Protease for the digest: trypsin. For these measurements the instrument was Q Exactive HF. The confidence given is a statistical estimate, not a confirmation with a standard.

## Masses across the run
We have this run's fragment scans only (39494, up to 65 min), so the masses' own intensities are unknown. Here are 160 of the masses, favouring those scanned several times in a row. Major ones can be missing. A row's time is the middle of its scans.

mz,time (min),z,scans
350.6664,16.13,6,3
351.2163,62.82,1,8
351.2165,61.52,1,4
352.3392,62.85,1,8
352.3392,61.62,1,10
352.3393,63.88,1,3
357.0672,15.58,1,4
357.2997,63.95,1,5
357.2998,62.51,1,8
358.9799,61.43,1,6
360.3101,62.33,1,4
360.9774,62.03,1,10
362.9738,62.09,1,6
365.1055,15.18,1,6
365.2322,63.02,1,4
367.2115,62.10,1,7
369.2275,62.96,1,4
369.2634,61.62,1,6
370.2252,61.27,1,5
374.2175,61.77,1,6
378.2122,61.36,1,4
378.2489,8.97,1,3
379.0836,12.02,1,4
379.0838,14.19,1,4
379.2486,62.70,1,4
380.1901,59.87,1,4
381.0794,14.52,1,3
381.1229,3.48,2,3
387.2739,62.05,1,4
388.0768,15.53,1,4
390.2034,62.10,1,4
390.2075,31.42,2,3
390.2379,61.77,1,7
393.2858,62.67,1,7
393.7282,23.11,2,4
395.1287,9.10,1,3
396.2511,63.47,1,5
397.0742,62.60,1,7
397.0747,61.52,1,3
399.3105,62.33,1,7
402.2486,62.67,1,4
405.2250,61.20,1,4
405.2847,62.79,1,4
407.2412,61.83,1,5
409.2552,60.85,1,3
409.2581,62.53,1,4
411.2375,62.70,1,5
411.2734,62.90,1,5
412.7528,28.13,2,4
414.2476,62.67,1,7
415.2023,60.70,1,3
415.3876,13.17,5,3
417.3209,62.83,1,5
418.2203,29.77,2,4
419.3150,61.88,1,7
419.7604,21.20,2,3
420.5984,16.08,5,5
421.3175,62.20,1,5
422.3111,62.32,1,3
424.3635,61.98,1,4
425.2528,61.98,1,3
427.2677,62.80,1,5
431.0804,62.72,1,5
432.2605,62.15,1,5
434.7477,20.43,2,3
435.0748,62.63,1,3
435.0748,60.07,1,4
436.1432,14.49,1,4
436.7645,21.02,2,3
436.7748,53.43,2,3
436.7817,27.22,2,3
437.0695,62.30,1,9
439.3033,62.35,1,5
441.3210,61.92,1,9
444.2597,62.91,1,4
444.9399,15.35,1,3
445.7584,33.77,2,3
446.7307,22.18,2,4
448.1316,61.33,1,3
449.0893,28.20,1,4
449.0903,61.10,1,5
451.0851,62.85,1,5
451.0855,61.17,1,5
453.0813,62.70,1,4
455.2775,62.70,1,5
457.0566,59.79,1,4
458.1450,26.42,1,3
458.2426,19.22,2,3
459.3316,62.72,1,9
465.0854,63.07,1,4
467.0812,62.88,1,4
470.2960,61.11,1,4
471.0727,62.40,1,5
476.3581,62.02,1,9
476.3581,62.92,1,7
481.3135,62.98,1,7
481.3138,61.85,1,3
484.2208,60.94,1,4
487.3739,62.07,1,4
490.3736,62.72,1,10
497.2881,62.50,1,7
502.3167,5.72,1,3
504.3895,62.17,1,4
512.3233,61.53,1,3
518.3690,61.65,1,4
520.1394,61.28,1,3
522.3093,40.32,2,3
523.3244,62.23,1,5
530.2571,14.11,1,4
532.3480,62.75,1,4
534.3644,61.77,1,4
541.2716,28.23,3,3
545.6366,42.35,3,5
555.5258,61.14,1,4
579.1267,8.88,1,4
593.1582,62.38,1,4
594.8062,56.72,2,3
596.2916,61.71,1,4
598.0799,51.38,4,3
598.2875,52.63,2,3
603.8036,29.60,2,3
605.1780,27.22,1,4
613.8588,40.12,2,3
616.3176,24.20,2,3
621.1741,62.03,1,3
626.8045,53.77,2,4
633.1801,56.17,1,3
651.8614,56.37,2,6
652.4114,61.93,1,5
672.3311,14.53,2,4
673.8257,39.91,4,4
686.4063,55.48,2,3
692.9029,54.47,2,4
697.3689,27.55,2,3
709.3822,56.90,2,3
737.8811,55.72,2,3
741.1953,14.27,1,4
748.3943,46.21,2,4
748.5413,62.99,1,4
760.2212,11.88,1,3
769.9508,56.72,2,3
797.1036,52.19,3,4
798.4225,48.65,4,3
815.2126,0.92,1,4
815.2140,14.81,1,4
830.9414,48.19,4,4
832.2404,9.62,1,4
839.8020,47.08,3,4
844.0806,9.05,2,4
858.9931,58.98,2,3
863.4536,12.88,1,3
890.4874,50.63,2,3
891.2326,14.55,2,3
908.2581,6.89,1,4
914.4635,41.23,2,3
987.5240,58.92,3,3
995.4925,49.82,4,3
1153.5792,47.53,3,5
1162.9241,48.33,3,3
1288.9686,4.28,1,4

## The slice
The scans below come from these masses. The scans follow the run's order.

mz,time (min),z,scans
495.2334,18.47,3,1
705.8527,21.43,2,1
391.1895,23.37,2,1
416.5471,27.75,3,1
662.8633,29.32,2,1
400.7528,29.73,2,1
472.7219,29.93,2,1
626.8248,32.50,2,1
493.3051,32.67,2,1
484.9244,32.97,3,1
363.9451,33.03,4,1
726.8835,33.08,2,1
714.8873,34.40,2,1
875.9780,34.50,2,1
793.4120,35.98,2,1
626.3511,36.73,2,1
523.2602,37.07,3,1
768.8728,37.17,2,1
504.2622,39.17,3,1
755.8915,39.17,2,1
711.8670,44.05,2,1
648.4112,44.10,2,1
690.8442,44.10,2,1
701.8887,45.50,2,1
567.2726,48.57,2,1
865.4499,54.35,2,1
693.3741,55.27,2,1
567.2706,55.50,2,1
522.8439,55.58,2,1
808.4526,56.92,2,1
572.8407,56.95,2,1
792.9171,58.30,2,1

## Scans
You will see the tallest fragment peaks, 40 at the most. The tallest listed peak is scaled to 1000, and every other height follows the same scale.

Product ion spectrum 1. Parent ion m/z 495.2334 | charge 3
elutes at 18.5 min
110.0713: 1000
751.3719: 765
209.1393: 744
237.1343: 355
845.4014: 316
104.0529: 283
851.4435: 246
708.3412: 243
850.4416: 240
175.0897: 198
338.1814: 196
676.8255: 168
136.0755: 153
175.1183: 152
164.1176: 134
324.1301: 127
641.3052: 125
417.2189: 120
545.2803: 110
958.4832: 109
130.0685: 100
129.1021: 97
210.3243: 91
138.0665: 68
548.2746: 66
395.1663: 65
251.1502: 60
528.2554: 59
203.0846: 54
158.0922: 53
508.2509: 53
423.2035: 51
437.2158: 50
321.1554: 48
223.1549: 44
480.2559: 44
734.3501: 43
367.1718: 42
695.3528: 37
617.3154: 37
Fragment annotation:
110.07	imm. H
845.40	y7
104.05	imm. M
708.34	y6
175.09	a2
676.83	y12(2+)
136.08	imm. Y
175.12	y1
324.13	internal GEH
641.31	y11(2+)
417.22	y4
545.28	y5
958.48	y8
548.27	y9(2+)
395.17	internal AGEH
251.15	internal HL
528.26	y5-17
203.08	b2
158.09	y1-17
423.20	y7(2+)
437.22	internal GEHL
223.15	internal HL-28
Candidates:
1. MAGEHLHYQAGNR | firm

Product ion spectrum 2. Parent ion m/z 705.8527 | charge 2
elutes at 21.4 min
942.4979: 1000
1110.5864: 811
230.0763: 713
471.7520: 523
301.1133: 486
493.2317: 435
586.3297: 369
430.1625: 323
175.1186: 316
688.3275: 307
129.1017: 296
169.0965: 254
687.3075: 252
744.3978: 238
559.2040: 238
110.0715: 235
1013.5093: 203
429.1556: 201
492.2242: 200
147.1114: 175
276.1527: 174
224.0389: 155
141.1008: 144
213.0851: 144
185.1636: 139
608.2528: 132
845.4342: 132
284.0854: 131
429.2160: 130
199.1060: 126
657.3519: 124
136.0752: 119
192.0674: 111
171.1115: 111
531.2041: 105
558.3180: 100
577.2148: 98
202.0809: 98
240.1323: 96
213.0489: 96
Fragment annotation:
942.50	y9
1110.59	y11
230.08	b2
471.75	y9(2+)
301.11	b3
586.33	y5
175.12	y1
169.10	internal AP
744.40	y7
141.10	internal AP-28
284.09	b3-17
199.11	internal PT
171.11	internal PT-28
202.08	a2
240.13	internal APA
213.05	b2-17
Candidates:
1. NDAPAPTSAPSVQR | firm

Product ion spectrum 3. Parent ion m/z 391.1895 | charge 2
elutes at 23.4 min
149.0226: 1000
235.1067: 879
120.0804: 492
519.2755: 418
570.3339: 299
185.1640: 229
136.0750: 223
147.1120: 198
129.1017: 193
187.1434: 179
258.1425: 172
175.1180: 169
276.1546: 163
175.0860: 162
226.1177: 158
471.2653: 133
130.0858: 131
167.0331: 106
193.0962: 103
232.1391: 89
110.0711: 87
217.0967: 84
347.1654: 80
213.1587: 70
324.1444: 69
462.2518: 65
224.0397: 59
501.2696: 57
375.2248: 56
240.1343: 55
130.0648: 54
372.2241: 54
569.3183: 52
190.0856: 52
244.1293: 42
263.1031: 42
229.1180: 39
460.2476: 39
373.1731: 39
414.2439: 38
Fragment annotation:
235.11	a2
120.08	imm. F
519.28	y5
147.11	y1
129.10	y1-18
258.14	y2-18
276.15	y2
226.12	internal GSV-18
130.09	y1-17
462.25	y4
501.27	y5-18
375.22	y3
244.13	internal GSV
263.10	b2
229.12	internal VE
373.17	internal GSVE
Candidates:
1. DFGSVEK | firm

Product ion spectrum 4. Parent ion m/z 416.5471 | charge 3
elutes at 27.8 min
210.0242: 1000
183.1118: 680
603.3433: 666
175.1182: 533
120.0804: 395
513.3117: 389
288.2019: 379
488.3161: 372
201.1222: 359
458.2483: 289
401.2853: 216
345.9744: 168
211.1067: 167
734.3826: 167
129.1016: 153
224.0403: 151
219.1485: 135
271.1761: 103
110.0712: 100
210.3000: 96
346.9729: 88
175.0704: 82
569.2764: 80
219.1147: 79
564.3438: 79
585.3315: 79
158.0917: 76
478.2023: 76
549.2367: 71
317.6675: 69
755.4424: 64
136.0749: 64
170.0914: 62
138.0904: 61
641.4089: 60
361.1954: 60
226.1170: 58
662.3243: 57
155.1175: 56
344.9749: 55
Fragment annotation:
175.12	y1
458.25	y3
110.07	imm. H
569.28	y4-17
158.09	y1-17
478.20	b5
549.24	b6
361.20	y2
662.32	b7
Candidates:
1. APDHGALQPWR | firm

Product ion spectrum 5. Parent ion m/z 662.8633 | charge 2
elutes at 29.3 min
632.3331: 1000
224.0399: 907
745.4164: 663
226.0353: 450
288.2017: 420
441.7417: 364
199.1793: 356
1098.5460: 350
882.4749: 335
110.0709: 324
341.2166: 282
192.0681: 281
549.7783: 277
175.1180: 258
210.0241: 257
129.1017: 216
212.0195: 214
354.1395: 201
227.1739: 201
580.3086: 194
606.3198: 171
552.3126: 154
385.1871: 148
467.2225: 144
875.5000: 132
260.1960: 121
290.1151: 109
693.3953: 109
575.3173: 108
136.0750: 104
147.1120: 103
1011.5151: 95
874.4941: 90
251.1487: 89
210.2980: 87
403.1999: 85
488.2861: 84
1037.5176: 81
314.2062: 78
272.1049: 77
Fragment annotation:
632.33	y6
745.42	y7
288.20	y2
441.74	y8(2+)
199.18	a2
1098.55	y10
882.47	y8
110.07	imm. H
549.78	y10(2+)
175.12	y1
354.14	internal SEH
227.17	b2
580.31	b5
606.32	y11(2+)
552.31	a5
467.22	internal LSEH
693.40	b6
575.32	y5
1011.52	y9
251.15	internal HL
1037.52	b10
314.21	b3
Candidates:
1. LLSEHLGSAEIR | firm

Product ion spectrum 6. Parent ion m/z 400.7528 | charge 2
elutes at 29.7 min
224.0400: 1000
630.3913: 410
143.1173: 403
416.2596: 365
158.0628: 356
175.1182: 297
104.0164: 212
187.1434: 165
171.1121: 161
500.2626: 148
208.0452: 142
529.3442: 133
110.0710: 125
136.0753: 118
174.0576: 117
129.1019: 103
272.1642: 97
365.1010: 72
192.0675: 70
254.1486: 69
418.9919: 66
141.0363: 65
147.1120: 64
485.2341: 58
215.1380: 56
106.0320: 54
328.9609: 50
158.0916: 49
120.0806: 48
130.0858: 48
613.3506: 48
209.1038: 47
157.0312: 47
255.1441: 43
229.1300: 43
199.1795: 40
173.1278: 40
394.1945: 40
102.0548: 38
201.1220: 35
Fragment annotation:
630.39	y6
143.12	a2
416.26	y4
175.12	y1
171.11	b2
529.34	y5
254.15	b3-18
158.09	y1-17
229.13	y2-17
Candidates:
1. AVTLGIAR | good

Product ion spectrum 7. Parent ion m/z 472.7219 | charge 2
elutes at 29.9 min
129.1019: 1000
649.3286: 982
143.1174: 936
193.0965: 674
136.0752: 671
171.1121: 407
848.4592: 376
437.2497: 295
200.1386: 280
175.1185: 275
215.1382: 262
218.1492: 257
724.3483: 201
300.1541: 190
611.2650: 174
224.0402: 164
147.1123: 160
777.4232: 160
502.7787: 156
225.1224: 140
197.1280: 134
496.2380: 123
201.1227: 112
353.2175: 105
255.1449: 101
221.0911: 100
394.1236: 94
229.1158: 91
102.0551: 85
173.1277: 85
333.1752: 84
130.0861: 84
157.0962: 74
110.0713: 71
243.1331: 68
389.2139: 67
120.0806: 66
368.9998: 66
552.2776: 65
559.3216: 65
Fragment annotation:
129.10	y1-18
193.10	a2
136.08	imm. Y
200.14	y2-18
218.15	y2
724.35	y6
611.27	y5
147.11	y1
496.24	y4
201.12	y2-17
221.09	b2
394.12	internal DYD
333.18	y3
130.09	y1-17
Candidates:
1. GYLDYDAK | firm

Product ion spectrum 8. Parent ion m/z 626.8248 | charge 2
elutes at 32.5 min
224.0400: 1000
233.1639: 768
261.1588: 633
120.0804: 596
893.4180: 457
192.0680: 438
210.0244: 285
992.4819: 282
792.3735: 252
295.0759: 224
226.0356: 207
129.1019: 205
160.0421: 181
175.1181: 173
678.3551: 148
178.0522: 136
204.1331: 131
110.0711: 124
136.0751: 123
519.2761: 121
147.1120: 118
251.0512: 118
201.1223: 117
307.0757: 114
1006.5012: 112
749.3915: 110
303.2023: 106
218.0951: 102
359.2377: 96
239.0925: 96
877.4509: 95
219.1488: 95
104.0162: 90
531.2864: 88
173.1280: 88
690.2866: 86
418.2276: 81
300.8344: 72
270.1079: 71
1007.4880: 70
Fragment annotation:
233.16	a2
261.16	b2
120.08	imm. F
893.42	y9
992.48	y10
792.37	y8
129.10	y1-18
204.13	y2
519.28	y5
147.11	y1
201.12	internal VT
303.20	y3
173.13	internal VT-28
418.23	y4
Candidates:
1. LFVTGTDTDVGK | firm

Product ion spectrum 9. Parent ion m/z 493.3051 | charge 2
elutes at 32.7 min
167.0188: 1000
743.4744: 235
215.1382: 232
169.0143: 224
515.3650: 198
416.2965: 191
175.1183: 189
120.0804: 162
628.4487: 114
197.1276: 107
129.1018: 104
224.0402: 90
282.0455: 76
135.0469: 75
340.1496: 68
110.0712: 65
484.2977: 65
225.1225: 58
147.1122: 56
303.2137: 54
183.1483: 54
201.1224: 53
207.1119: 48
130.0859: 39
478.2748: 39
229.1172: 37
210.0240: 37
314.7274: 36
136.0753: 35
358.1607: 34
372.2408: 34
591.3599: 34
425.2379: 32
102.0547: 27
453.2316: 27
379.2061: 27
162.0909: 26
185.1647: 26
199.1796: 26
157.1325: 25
Fragment annotation:
743.47	y6
215.14	a2
515.37	y4
416.30	y3
175.12	y1
628.45	y5
340.15	b3-18
484.30	p-18(2+)
225.12	b2-18
303.21	y2
314.73	y5(2+)
358.16	b3
372.24	y6(2+)
102.05	a1
453.23	b4-18
Candidates:
1. ELDLVLKR | firm

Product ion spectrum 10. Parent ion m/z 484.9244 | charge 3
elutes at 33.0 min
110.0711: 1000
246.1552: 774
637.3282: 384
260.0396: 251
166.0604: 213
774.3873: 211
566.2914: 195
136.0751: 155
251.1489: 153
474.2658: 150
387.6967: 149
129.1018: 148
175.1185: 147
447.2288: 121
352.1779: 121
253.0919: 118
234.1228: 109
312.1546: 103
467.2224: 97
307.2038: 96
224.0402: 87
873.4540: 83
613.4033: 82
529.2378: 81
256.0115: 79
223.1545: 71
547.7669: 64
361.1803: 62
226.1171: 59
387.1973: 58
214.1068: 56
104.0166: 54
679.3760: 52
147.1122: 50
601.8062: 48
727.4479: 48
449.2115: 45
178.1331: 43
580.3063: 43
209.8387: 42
Fragment annotation:
110.07	imm. H
246.16	y2
637.33	y5
774.39	y6
136.08	imm. Y
251.15	b2
474.27	y4
387.70	y6(2+)
175.12	y1
447.23	y11(3+)
253.09	internal HD
467.22	b4
873.45	y7
529.24	internal HYLD
223.15	a2
361.18	y3
679.38	b6
601.81	y10(2+)
449.21	b4-18
580.31	b5
Candidates:
1. IHDTLVHYLDAR | firm

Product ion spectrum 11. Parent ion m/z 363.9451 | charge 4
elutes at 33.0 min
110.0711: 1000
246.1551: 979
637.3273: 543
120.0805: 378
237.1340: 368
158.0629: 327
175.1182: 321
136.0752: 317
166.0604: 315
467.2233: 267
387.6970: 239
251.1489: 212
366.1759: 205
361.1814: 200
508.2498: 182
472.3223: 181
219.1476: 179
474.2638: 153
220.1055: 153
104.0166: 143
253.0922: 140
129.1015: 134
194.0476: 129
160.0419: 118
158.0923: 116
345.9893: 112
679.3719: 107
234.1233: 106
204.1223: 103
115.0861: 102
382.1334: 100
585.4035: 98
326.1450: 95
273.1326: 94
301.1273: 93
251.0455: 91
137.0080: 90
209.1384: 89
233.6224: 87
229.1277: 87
Same neutral mass as scan 10, at another charge and at about the same time. Shared peaks include that scan's b4, b6, y1, y2, y3, y4, y5 and y6(2+).
Fragment annotation:
110.07	imm. H
246.16	y2
637.33	y5
237.13	internal VH
175.12	y1
136.08	imm. Y
467.22	b4
387.70	y6(2+)
251.15	b2
366.18	b3
361.18	y3
474.26	y4
253.09	internal HD
158.09	y1-17
679.37	b6
273.13	internal HY-28
301.13	internal HY
209.14	internal VH-28
229.13	y2-17
Candidates:
1. IHDTLVHYLDAR | firm

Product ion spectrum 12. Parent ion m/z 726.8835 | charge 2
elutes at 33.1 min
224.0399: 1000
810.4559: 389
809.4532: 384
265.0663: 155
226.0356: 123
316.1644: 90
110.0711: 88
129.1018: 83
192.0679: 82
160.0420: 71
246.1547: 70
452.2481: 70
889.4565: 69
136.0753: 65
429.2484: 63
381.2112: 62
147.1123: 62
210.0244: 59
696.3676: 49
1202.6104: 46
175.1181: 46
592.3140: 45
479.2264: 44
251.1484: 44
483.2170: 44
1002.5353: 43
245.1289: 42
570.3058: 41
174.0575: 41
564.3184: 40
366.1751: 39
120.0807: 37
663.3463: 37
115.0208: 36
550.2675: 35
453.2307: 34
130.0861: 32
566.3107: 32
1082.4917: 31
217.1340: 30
The same neutral mass as scan 10, at another charge and at about the same time. Shared peaks include scan 10's b2, y1 and y2.
Fragment annotation:
110.07	imm. H
246.15	y2
136.08	imm. Y
1202.61	y10
175.12	y1
251.15	b2
366.18	b3
Candidates:
1. IHDTLVHYLDAR | good

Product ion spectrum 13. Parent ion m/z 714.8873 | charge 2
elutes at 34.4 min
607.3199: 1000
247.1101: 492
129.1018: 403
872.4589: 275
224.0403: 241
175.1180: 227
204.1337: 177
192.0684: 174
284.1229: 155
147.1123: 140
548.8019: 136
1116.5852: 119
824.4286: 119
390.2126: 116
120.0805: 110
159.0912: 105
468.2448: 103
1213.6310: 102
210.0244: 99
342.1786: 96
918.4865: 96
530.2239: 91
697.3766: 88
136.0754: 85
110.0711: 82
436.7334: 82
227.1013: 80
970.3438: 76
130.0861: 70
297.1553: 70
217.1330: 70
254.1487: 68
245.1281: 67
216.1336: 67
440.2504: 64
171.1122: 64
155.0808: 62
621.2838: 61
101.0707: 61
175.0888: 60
Fragment annotation:
607.32	y12(2+)
129.10	y1-18
872.46	y9
204.13	y2
147.11	y1
1116.59	y11
390.21	y3
120.08	imm. F
159.09	imm. W
1213.63	y12
342.18	internal PPF
436.73	y9(2+)
130.09	y1-17
217.13	internal PF-28
245.13	internal PF
216.13	b2
Candidates:
1. SKPPFPASAGVWGK | good

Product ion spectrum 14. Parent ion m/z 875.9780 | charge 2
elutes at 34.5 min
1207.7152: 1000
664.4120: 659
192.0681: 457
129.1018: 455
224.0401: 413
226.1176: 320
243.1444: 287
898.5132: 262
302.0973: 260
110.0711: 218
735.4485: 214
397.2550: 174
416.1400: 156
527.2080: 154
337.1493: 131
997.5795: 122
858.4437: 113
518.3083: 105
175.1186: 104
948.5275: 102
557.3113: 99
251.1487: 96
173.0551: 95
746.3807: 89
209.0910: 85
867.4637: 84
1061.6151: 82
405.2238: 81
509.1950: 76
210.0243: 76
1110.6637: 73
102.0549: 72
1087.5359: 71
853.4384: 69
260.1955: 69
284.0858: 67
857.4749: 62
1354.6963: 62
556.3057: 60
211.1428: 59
Fragment annotation:
1207.72	y11
664.41	y6
129.10	y1-18
226.12	internal APG
243.14	internal NK
898.51	y8
302.10	b3
110.07	imm. H
735.45	y7
397.26	y3
416.14	b4
527.21	b5-17
997.58	y9
518.31	internal PGLHL
251.15	internal LH
173.06	b2
746.38	b14(2+)
867.46	p-17(2+)
405.22	internal PGLH
1110.66	y10
102.05	imm. E
1087.54	b10
853.44	b8
260.20	y2
284.09	b3-18
1354.70	b13
211.14	internal PL
Candidates:
1. DGENKPLVYAPGLHLK | firm

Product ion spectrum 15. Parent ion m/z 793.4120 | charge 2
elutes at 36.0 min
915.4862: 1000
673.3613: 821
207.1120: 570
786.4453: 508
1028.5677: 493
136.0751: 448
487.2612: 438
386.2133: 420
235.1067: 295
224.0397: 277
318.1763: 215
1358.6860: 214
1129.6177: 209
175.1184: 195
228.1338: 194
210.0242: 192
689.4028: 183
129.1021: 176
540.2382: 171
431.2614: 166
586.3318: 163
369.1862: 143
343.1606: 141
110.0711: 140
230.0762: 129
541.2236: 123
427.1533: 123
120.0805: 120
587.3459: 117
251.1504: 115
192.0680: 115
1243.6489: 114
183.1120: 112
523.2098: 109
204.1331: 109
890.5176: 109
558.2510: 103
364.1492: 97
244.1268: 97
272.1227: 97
Fragment annotation:
915.49	y8
673.36	y6
786.45	y7
1028.57	y9
487.26	y4
386.21	y3
1358.69	y12
1129.62	y10
175.12	y1
228.13	b2
540.24	b5-18
586.33	y5
369.19	y3-17
343.16	b3
230.08	internal ND
541.22	b5-17
558.25	b5
Candidates:
1. LNDNTIEISVTPNR | firm

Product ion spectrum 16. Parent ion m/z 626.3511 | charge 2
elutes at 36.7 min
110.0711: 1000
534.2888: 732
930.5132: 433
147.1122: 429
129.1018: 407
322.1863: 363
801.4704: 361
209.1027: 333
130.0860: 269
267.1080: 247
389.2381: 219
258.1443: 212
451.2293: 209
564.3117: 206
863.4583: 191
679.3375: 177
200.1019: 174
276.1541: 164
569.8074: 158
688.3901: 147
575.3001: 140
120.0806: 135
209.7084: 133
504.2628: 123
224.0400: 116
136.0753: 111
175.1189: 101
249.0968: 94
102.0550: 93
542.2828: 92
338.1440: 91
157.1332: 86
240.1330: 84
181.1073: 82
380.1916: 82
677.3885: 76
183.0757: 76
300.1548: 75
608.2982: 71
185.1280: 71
Fragment annotation:
110.07	imm. H
534.29	y9(2+)
930.51	y8
147.11	y1
129.10	y1-18
322.19	b3
801.47	y7
209.10	internal AH
130.09	y1-17
267.11	internal HE
389.24	y3
258.14	y2-18
451.23	b4
564.31	b5
863.46	b8
276.15	y2
569.81	y10(2+)
688.39	y6
575.30	y5
504.26	y4
249.10	internal HE-18
102.06	imm. E
338.14	internal AHE
157.13	a2
181.11	internal AH-28
380.19	internal HEL
300.15	internal LAD
185.13	b2
Candidates:
1. IAHELLADLEK | firm

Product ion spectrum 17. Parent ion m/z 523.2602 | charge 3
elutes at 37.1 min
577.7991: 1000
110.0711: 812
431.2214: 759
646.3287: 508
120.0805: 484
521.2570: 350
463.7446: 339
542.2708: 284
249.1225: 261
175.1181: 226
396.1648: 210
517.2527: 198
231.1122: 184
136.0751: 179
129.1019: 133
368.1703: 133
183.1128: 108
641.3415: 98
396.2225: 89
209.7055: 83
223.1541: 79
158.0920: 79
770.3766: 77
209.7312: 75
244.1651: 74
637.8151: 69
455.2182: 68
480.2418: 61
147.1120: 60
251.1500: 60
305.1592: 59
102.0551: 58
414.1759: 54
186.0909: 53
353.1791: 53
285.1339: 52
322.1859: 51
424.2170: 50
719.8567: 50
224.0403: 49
Fragment annotation:
577.80	y9(2+)
110.07	imm. H
431.22	y10(3+)
646.33	y10(2+)
120.08	imm. F
521.26	y8(2+)
463.74	y7(2+)
542.27	y4
249.12	a2
175.12	y1
396.16	b3-18
517.25	p-18(3+)
136.08	imm. Y
641.34	y5
223.15	internal HL-28
158.09	y1-17
770.38	y6
637.82	y10-17(2+)
480.24	y11(3+)
251.15	internal HL
305.16	y2-17
102.06	a1
414.18	b3
285.13	internal FH
322.19	y2
719.86	y11(2+)
Candidates:
1. EFHLDREVGYFR | firm

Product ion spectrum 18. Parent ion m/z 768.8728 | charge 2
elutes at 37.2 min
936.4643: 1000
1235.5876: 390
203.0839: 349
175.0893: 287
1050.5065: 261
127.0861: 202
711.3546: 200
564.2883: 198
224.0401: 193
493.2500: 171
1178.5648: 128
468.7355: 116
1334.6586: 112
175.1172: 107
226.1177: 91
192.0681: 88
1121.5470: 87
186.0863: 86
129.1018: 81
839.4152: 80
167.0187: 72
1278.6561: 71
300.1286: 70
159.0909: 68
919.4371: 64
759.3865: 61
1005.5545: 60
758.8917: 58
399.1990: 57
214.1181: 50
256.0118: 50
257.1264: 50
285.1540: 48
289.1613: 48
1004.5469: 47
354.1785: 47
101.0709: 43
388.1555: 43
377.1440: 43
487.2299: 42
Fragment annotation:
936.46	y8
1235.59	y12
203.08	b2
175.09	a2
1050.51	y9
711.35	y6
564.29	y5
493.25	y4
1178.56	y11
468.74	y8(2+)
1334.66	y13
175.12	y1
226.12	internal PQ
1121.55	y10
186.09	internal AN
839.42	y7
300.13	internal GGAN
919.44	y8-17
214.12	internal VGG
285.15	internal VGGA
289.16	y2
101.07	imm. Q
487.23	b6
Candidates:
1. AMVGGANPQFAGFNR | firm

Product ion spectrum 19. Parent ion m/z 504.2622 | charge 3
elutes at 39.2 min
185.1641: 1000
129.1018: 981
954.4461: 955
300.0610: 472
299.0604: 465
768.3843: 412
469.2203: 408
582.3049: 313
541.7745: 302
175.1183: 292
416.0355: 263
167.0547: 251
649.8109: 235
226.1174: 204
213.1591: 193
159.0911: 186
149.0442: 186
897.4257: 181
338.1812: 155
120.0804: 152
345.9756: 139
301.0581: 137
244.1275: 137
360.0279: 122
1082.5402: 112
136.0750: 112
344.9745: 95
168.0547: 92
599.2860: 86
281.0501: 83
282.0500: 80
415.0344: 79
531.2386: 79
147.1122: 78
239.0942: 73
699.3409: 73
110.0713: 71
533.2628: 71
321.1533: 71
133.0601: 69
Fragment annotation:
185.16	a2
954.45	y7
768.38	y5
469.22	y3
582.30	y4
541.77	y8(2+)
175.12	y1
649.81	y10(2+)
213.16	b2
159.09	imm. W
897.43	y6
338.18	y2
244.13	internal DK
1082.54	y8
136.08	imm. Y
599.29	y9(2+)
699.34	y11(2+)
533.26	y8-17(2+)
321.15	y2-17
Candidates:
1. LVTDKGEWLMYR | firm

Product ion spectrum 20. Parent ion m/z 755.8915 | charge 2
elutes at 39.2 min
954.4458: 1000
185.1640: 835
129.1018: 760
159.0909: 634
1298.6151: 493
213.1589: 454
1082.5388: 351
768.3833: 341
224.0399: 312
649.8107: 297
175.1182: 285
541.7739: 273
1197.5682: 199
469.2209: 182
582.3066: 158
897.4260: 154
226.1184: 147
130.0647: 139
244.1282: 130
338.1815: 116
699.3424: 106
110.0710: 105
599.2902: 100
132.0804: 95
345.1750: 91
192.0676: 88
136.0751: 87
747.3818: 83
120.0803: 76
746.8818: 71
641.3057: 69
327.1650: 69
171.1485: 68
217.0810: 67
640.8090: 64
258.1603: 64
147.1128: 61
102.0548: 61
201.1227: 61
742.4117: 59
The same neutral mass as scan 19, at another charge and at about the same time. Recurring here: that scan's y5, y6, y7, y8, y8(2+), y9(2+), y10(2+) and y11(2+).
Fragment annotation:
954.45	y7
185.16	a2
159.09	imm. W
1298.62	y10
213.16	b2
1082.54	y8
768.38	y5
649.81	y10(2+)
175.12	y1
541.77	y8(2+)
1197.57	y9
469.22	y3
582.31	y4
897.43	y6
244.13	internal DK
338.18	y2
699.34	y11(2+)
599.29	y9(2+)
345.18	internal TDK
136.08	imm. Y
747.38	p-18(2+) M+1
746.88	p-18(2+)
641.31	y10-18(2+) M+1
327.17	internal TDK-18
217.08	internal TD
640.81	y10-18(2+)
102.05	imm. E
201.12	internal VT
Candidates:
1. LVTDKGEWLMYR | firm

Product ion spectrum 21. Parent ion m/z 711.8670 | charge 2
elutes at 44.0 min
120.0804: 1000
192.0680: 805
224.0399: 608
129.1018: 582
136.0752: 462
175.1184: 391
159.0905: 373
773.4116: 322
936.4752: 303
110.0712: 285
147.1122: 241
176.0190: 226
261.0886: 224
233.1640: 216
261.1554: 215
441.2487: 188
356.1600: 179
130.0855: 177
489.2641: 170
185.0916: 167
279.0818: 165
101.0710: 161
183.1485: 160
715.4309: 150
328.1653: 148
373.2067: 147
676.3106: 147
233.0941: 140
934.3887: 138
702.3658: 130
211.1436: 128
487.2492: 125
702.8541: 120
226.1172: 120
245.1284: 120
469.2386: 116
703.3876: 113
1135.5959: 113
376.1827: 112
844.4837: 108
Fragment annotation:
120.08	imm. F
129.10	y1-18
136.08	imm. Y
773.41	y7
936.48	y8
147.11	y1
261.16	y2
356.16	b3-18
130.09	y1-17
489.26	y4
101.07	imm. Q
487.25	b4
702.85	p-18(2+)
469.24	b4-18
376.18	y3
Candidates:
1. EPFLYGQVLDNK | good

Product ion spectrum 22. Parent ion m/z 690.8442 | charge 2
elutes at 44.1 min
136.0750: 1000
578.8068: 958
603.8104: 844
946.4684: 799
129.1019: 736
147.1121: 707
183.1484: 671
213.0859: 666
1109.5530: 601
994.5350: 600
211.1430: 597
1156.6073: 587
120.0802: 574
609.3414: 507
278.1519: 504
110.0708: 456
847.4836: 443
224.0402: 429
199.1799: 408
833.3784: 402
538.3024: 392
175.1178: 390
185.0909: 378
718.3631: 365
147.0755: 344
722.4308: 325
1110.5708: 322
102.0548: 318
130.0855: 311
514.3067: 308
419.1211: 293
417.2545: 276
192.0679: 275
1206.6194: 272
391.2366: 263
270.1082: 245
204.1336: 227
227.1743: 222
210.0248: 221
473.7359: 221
Fragment annotation:
603.81	y11(2+)
129.10	y1-18
147.11	y1
1109.55	y10
994.54	y9
120.08	imm. F
609.34	y5
278.15	y2
538.30	y4
147.08	a2
722.43	y6
130.09	y1-17
1206.62	y11
391.24	y3
270.11	internal PDG
Candidates:
1. SSPDGSQIAFLMK | firm

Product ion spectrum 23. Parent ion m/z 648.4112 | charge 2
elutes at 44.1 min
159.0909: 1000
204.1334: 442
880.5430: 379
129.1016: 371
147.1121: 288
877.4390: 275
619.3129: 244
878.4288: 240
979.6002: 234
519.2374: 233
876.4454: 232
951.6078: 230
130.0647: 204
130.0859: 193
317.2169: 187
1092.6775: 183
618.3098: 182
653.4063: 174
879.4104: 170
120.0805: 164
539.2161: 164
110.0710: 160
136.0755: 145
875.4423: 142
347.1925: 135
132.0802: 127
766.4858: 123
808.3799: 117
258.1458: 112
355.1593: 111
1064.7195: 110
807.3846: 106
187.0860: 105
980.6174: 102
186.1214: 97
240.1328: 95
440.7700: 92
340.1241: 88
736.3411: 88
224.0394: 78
Fragment annotation:
204.13	y2
129.10	y1-18
147.11	y1
979.60	b9
951.61	a9
130.09	y1-17
317.22	y3
1092.68	b10
653.41	b6
766.49	b7
186.12	y2-18
440.77	b8(2+)
Candidates:
1. GRLNVLINVLGK | firm

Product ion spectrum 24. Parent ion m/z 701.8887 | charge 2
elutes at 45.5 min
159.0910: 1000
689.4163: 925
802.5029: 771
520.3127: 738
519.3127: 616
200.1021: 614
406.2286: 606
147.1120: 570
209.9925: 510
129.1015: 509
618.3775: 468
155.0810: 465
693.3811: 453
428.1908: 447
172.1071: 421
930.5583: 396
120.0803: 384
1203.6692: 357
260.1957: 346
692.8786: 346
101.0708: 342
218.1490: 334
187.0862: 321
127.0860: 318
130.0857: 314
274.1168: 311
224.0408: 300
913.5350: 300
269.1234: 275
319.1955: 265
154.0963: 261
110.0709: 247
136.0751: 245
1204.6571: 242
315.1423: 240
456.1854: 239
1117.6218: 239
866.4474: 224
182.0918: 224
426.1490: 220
Fragment annotation:
159.09	imm. W
689.42	y7
802.50	y8
519.31	y5
200.10	b2
406.23	y4
147.11	y1
129.10	y1-18
618.38	y6
693.38	p-18(2+) M+1
172.11	a2
930.56	y9
1203.67	y11
692.88	p-18(2+)
101.07	a1
218.15	y2
130.09	y1-17
274.12	internal SW
913.54	y9-17
269.12	b3-18
319.20	y3
315.14	internal WQ
456.19	b4-17
866.45	b8-18
182.09	b2-18
Candidates:
1. QASWQLAVLSTAK | firm

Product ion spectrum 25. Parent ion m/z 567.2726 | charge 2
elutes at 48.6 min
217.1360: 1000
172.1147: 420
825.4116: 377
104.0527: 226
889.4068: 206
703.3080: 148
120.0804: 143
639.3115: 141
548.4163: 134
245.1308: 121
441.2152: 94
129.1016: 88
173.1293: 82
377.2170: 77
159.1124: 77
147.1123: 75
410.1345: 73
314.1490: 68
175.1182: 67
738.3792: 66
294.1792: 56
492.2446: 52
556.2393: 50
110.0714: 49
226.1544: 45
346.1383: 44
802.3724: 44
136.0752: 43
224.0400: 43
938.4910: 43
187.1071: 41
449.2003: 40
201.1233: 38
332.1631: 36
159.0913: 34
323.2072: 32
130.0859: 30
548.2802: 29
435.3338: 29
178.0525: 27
Fragment annotation:
217.14	a2
825.41	y7-64
104.05	imm. M
889.41	y7
703.31	y5
120.08	imm. F
639.31	y5-64
245.13	b2
441.22	y3
129.10	y1-18
173.13	internal IS-28
377.22	y3-64
159.11	internal SV-28
147.11	y1
410.13	internal FDM[Oxidation]
314.15	b3-18
738.38	y6-64
294.18	y2
492.24	y4-64
556.24	y4
802.37	y6
938.49	y8-64
187.11	internal SV
449.20	internal SVFD
201.12	internal IS
332.16	b3
130.09	y1-17
Candidates:
1. MISVFDM[Oxidation]FK | firm

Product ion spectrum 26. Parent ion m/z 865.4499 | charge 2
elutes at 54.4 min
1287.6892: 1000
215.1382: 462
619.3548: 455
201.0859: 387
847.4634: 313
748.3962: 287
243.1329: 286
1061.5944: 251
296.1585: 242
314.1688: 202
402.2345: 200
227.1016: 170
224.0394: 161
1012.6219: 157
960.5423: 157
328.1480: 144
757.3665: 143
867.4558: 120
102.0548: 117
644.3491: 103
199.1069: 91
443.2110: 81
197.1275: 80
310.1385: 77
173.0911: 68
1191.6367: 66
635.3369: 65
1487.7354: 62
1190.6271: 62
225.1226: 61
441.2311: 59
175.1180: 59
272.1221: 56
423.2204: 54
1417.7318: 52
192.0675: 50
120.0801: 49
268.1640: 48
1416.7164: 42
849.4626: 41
Fragment annotation:
1287.69	y11
215.14	a2
619.35	y5
201.09	internal AE
847.46	y7
748.40	y6
243.13	b2
1061.59	y9
296.16	b3-18
314.17	b3
227.10	internal EP
960.54	y8
328.15	internal PET
102.05	a1
644.35	y11(2+)
199.11	internal EP-28
443.21	b4
310.14	internal PET-18
173.09	internal AE-28
1191.64	y10 M+1
635.34	y11-18(2+)
1190.63	y10
225.12	b2-18
441.23	internal PETL
175.12	y1
120.08	imm. F
Candidates:
1. EIAEPETLVEPFLSR | firm

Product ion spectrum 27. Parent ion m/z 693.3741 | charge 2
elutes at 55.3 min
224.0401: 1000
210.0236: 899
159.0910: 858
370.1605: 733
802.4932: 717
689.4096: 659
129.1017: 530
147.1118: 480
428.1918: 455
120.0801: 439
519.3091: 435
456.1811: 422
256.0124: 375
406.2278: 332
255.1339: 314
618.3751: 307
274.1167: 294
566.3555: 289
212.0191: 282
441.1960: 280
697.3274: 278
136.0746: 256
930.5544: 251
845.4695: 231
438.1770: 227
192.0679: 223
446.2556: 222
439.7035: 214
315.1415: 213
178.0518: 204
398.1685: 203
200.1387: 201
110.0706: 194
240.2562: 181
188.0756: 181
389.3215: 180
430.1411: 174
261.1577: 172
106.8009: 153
Relative to scan 24, the neutral mass is about 17.03 Da lighter. Shared peaks include that scan's y1, y4, y5, y6, y7, y8 and y9.
Fragment annotation:
159.09	imm. W
802.49	y8
689.41	y7
129.10	y1-18
147.11	y1
428.19	a4
519.31	y5
456.18	b4
406.23	y4
618.38	y6
697.33	b6
930.55	y9
438.18	b4-18
200.14	y2-18
Candidates:
1. [Gln->pyro-Glu]-QASWQLAVLSTAK | firm

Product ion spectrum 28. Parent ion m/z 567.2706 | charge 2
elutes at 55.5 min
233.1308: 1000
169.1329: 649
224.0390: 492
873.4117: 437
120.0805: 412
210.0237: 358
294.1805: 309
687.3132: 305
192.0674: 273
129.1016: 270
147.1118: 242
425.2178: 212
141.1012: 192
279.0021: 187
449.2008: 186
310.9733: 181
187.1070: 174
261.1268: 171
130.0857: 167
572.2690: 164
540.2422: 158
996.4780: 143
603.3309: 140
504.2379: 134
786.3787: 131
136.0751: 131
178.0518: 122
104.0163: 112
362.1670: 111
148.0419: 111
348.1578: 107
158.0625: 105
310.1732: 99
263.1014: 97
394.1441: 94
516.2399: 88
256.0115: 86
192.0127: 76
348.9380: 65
Fragment annotation:
233.13	a2
873.41	y7
120.08	imm. F
294.18	y2
687.31	y5
129.10	y1-18
147.11	y1
425.22	y3
449.20	internal SVFD
187.11	internal SV
261.13	b2
130.09	y1-17
540.24	y4
786.38	y6
362.17	internal VFD
348.16	b3
263.10	internal FD
Candidates:
1. M[Oxidation]ISVFDMFK | firm

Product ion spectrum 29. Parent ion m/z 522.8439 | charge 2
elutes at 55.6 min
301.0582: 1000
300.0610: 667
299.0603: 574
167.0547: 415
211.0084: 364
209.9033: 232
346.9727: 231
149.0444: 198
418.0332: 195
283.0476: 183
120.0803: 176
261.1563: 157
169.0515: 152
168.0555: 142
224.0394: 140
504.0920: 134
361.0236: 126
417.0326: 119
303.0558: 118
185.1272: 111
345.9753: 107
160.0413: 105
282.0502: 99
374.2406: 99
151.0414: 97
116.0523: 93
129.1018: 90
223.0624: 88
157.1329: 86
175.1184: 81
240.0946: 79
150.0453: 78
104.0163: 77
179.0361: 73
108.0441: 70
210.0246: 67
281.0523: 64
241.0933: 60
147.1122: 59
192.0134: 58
Fragment annotation:
120.08	imm. F
261.16	y2
185.13	b2
374.24	y3
129.10	y1-18
157.13	a2
147.11	y1
Candidates:
1. IALIFLLNK | good

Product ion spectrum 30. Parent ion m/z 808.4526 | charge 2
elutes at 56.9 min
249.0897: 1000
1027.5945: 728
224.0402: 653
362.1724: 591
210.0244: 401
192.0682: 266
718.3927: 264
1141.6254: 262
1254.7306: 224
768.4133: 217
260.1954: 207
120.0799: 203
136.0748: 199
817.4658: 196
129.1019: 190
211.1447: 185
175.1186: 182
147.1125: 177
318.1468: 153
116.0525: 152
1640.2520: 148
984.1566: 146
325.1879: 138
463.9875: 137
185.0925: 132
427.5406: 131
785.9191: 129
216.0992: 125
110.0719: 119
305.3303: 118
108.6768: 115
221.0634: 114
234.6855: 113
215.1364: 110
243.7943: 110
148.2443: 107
Fragment annotation:
249.09	b2
1027.59	y9
362.17	b3
718.39	y6
1141.63	y10
1254.73	y11
260.20	y2
817.47	y7
129.10	y1-18
211.14	internal PI
147.11	y1
325.19	internal LNP
185.09	b2-64
215.14	internal TL
Candidates:
1. M[Oxidation]TLLNPIVTLEDIK | firm

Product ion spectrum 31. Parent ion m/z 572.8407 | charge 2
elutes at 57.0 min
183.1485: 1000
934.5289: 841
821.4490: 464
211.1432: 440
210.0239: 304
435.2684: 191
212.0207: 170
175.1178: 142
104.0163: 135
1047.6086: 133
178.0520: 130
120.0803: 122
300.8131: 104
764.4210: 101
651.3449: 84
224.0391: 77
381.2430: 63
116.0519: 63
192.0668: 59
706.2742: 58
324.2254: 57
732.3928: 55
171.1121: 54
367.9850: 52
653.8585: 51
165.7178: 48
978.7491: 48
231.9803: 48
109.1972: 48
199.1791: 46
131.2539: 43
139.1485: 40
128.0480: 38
Fragment annotation:
183.15	a2
934.53	y8
821.45	y7
211.14	b2
435.27	y3
175.12	y1
1047.61	y9
120.08	imm. F
764.42	y6
651.34	y5
381.24	b4
324.23	b3
171.11	internal LG
Candidates:
1. PILGLTDIFR | firm

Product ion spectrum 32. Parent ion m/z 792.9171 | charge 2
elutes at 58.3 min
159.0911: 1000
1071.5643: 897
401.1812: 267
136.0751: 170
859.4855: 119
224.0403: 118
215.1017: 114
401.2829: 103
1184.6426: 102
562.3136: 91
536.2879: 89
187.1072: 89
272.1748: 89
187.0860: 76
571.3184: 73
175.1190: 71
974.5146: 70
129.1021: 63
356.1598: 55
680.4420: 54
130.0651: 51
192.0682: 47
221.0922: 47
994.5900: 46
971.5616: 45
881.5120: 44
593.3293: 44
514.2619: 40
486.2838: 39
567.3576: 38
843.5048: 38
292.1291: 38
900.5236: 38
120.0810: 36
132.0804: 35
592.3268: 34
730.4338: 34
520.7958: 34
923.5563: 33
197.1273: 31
Fragment annotation:
159.09	imm. W
1071.56	y9
401.18	b3
859.49	y7
215.10	b2
401.28	y3
1184.64	y10
536.29	y9(2+)
187.11	a2
175.12	y1
974.51	y8
514.26	b4
730.43	y6
Candidates:
1. DVWLPDETLDLIR | firm

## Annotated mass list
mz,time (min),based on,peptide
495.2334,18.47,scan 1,MAGEHLHYQAGNR
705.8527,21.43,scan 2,NDAPAPTSAPSVQR
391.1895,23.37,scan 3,DFGSVEK
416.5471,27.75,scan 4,APDHGALQPWR
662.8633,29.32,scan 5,LLSEHLGSAEIR
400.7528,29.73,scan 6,AVTLGIAR
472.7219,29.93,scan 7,GYLDYDAK
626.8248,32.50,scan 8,LFVTGTDTDVGK
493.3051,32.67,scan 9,ELDLVLKR
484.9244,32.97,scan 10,IHDTLVHYLDAR
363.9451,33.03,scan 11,IHDTLVHYLDAR
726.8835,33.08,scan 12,IHDTLVHYLDAR
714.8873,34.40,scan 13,SKPPFPASAGVWGK
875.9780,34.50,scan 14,DGENKPLVYAPGLHLK
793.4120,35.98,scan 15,LNDNTIEISVTPNR
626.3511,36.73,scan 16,IAHELLADLEK
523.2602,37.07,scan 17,EFHLDREVGYFR
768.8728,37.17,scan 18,AMVGGANPQFAGFNR
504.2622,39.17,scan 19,LVTDKGEWLMYR
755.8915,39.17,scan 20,LVTDKGEWLMYR
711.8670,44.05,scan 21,EPFLYGQVLDNK
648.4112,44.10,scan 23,GRLNVLINVLGK
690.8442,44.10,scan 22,SSPDGSQIAFLMK
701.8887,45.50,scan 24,QASWQLAVLSTAK
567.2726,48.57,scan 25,MISVFDM[Oxidation]FK
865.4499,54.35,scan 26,EIAEPETLVEPFLSR
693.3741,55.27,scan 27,[Gln->pyro-Glu]-QASWQLAVLSTAK
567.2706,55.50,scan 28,M[Oxidation]ISVFDMFK
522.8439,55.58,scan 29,IALIFLLNK
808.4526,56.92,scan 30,M[Oxidation]TLLNPIVTLEDIK
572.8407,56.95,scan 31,PILGLTDIFR
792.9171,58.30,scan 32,DVWLPDETLDLIR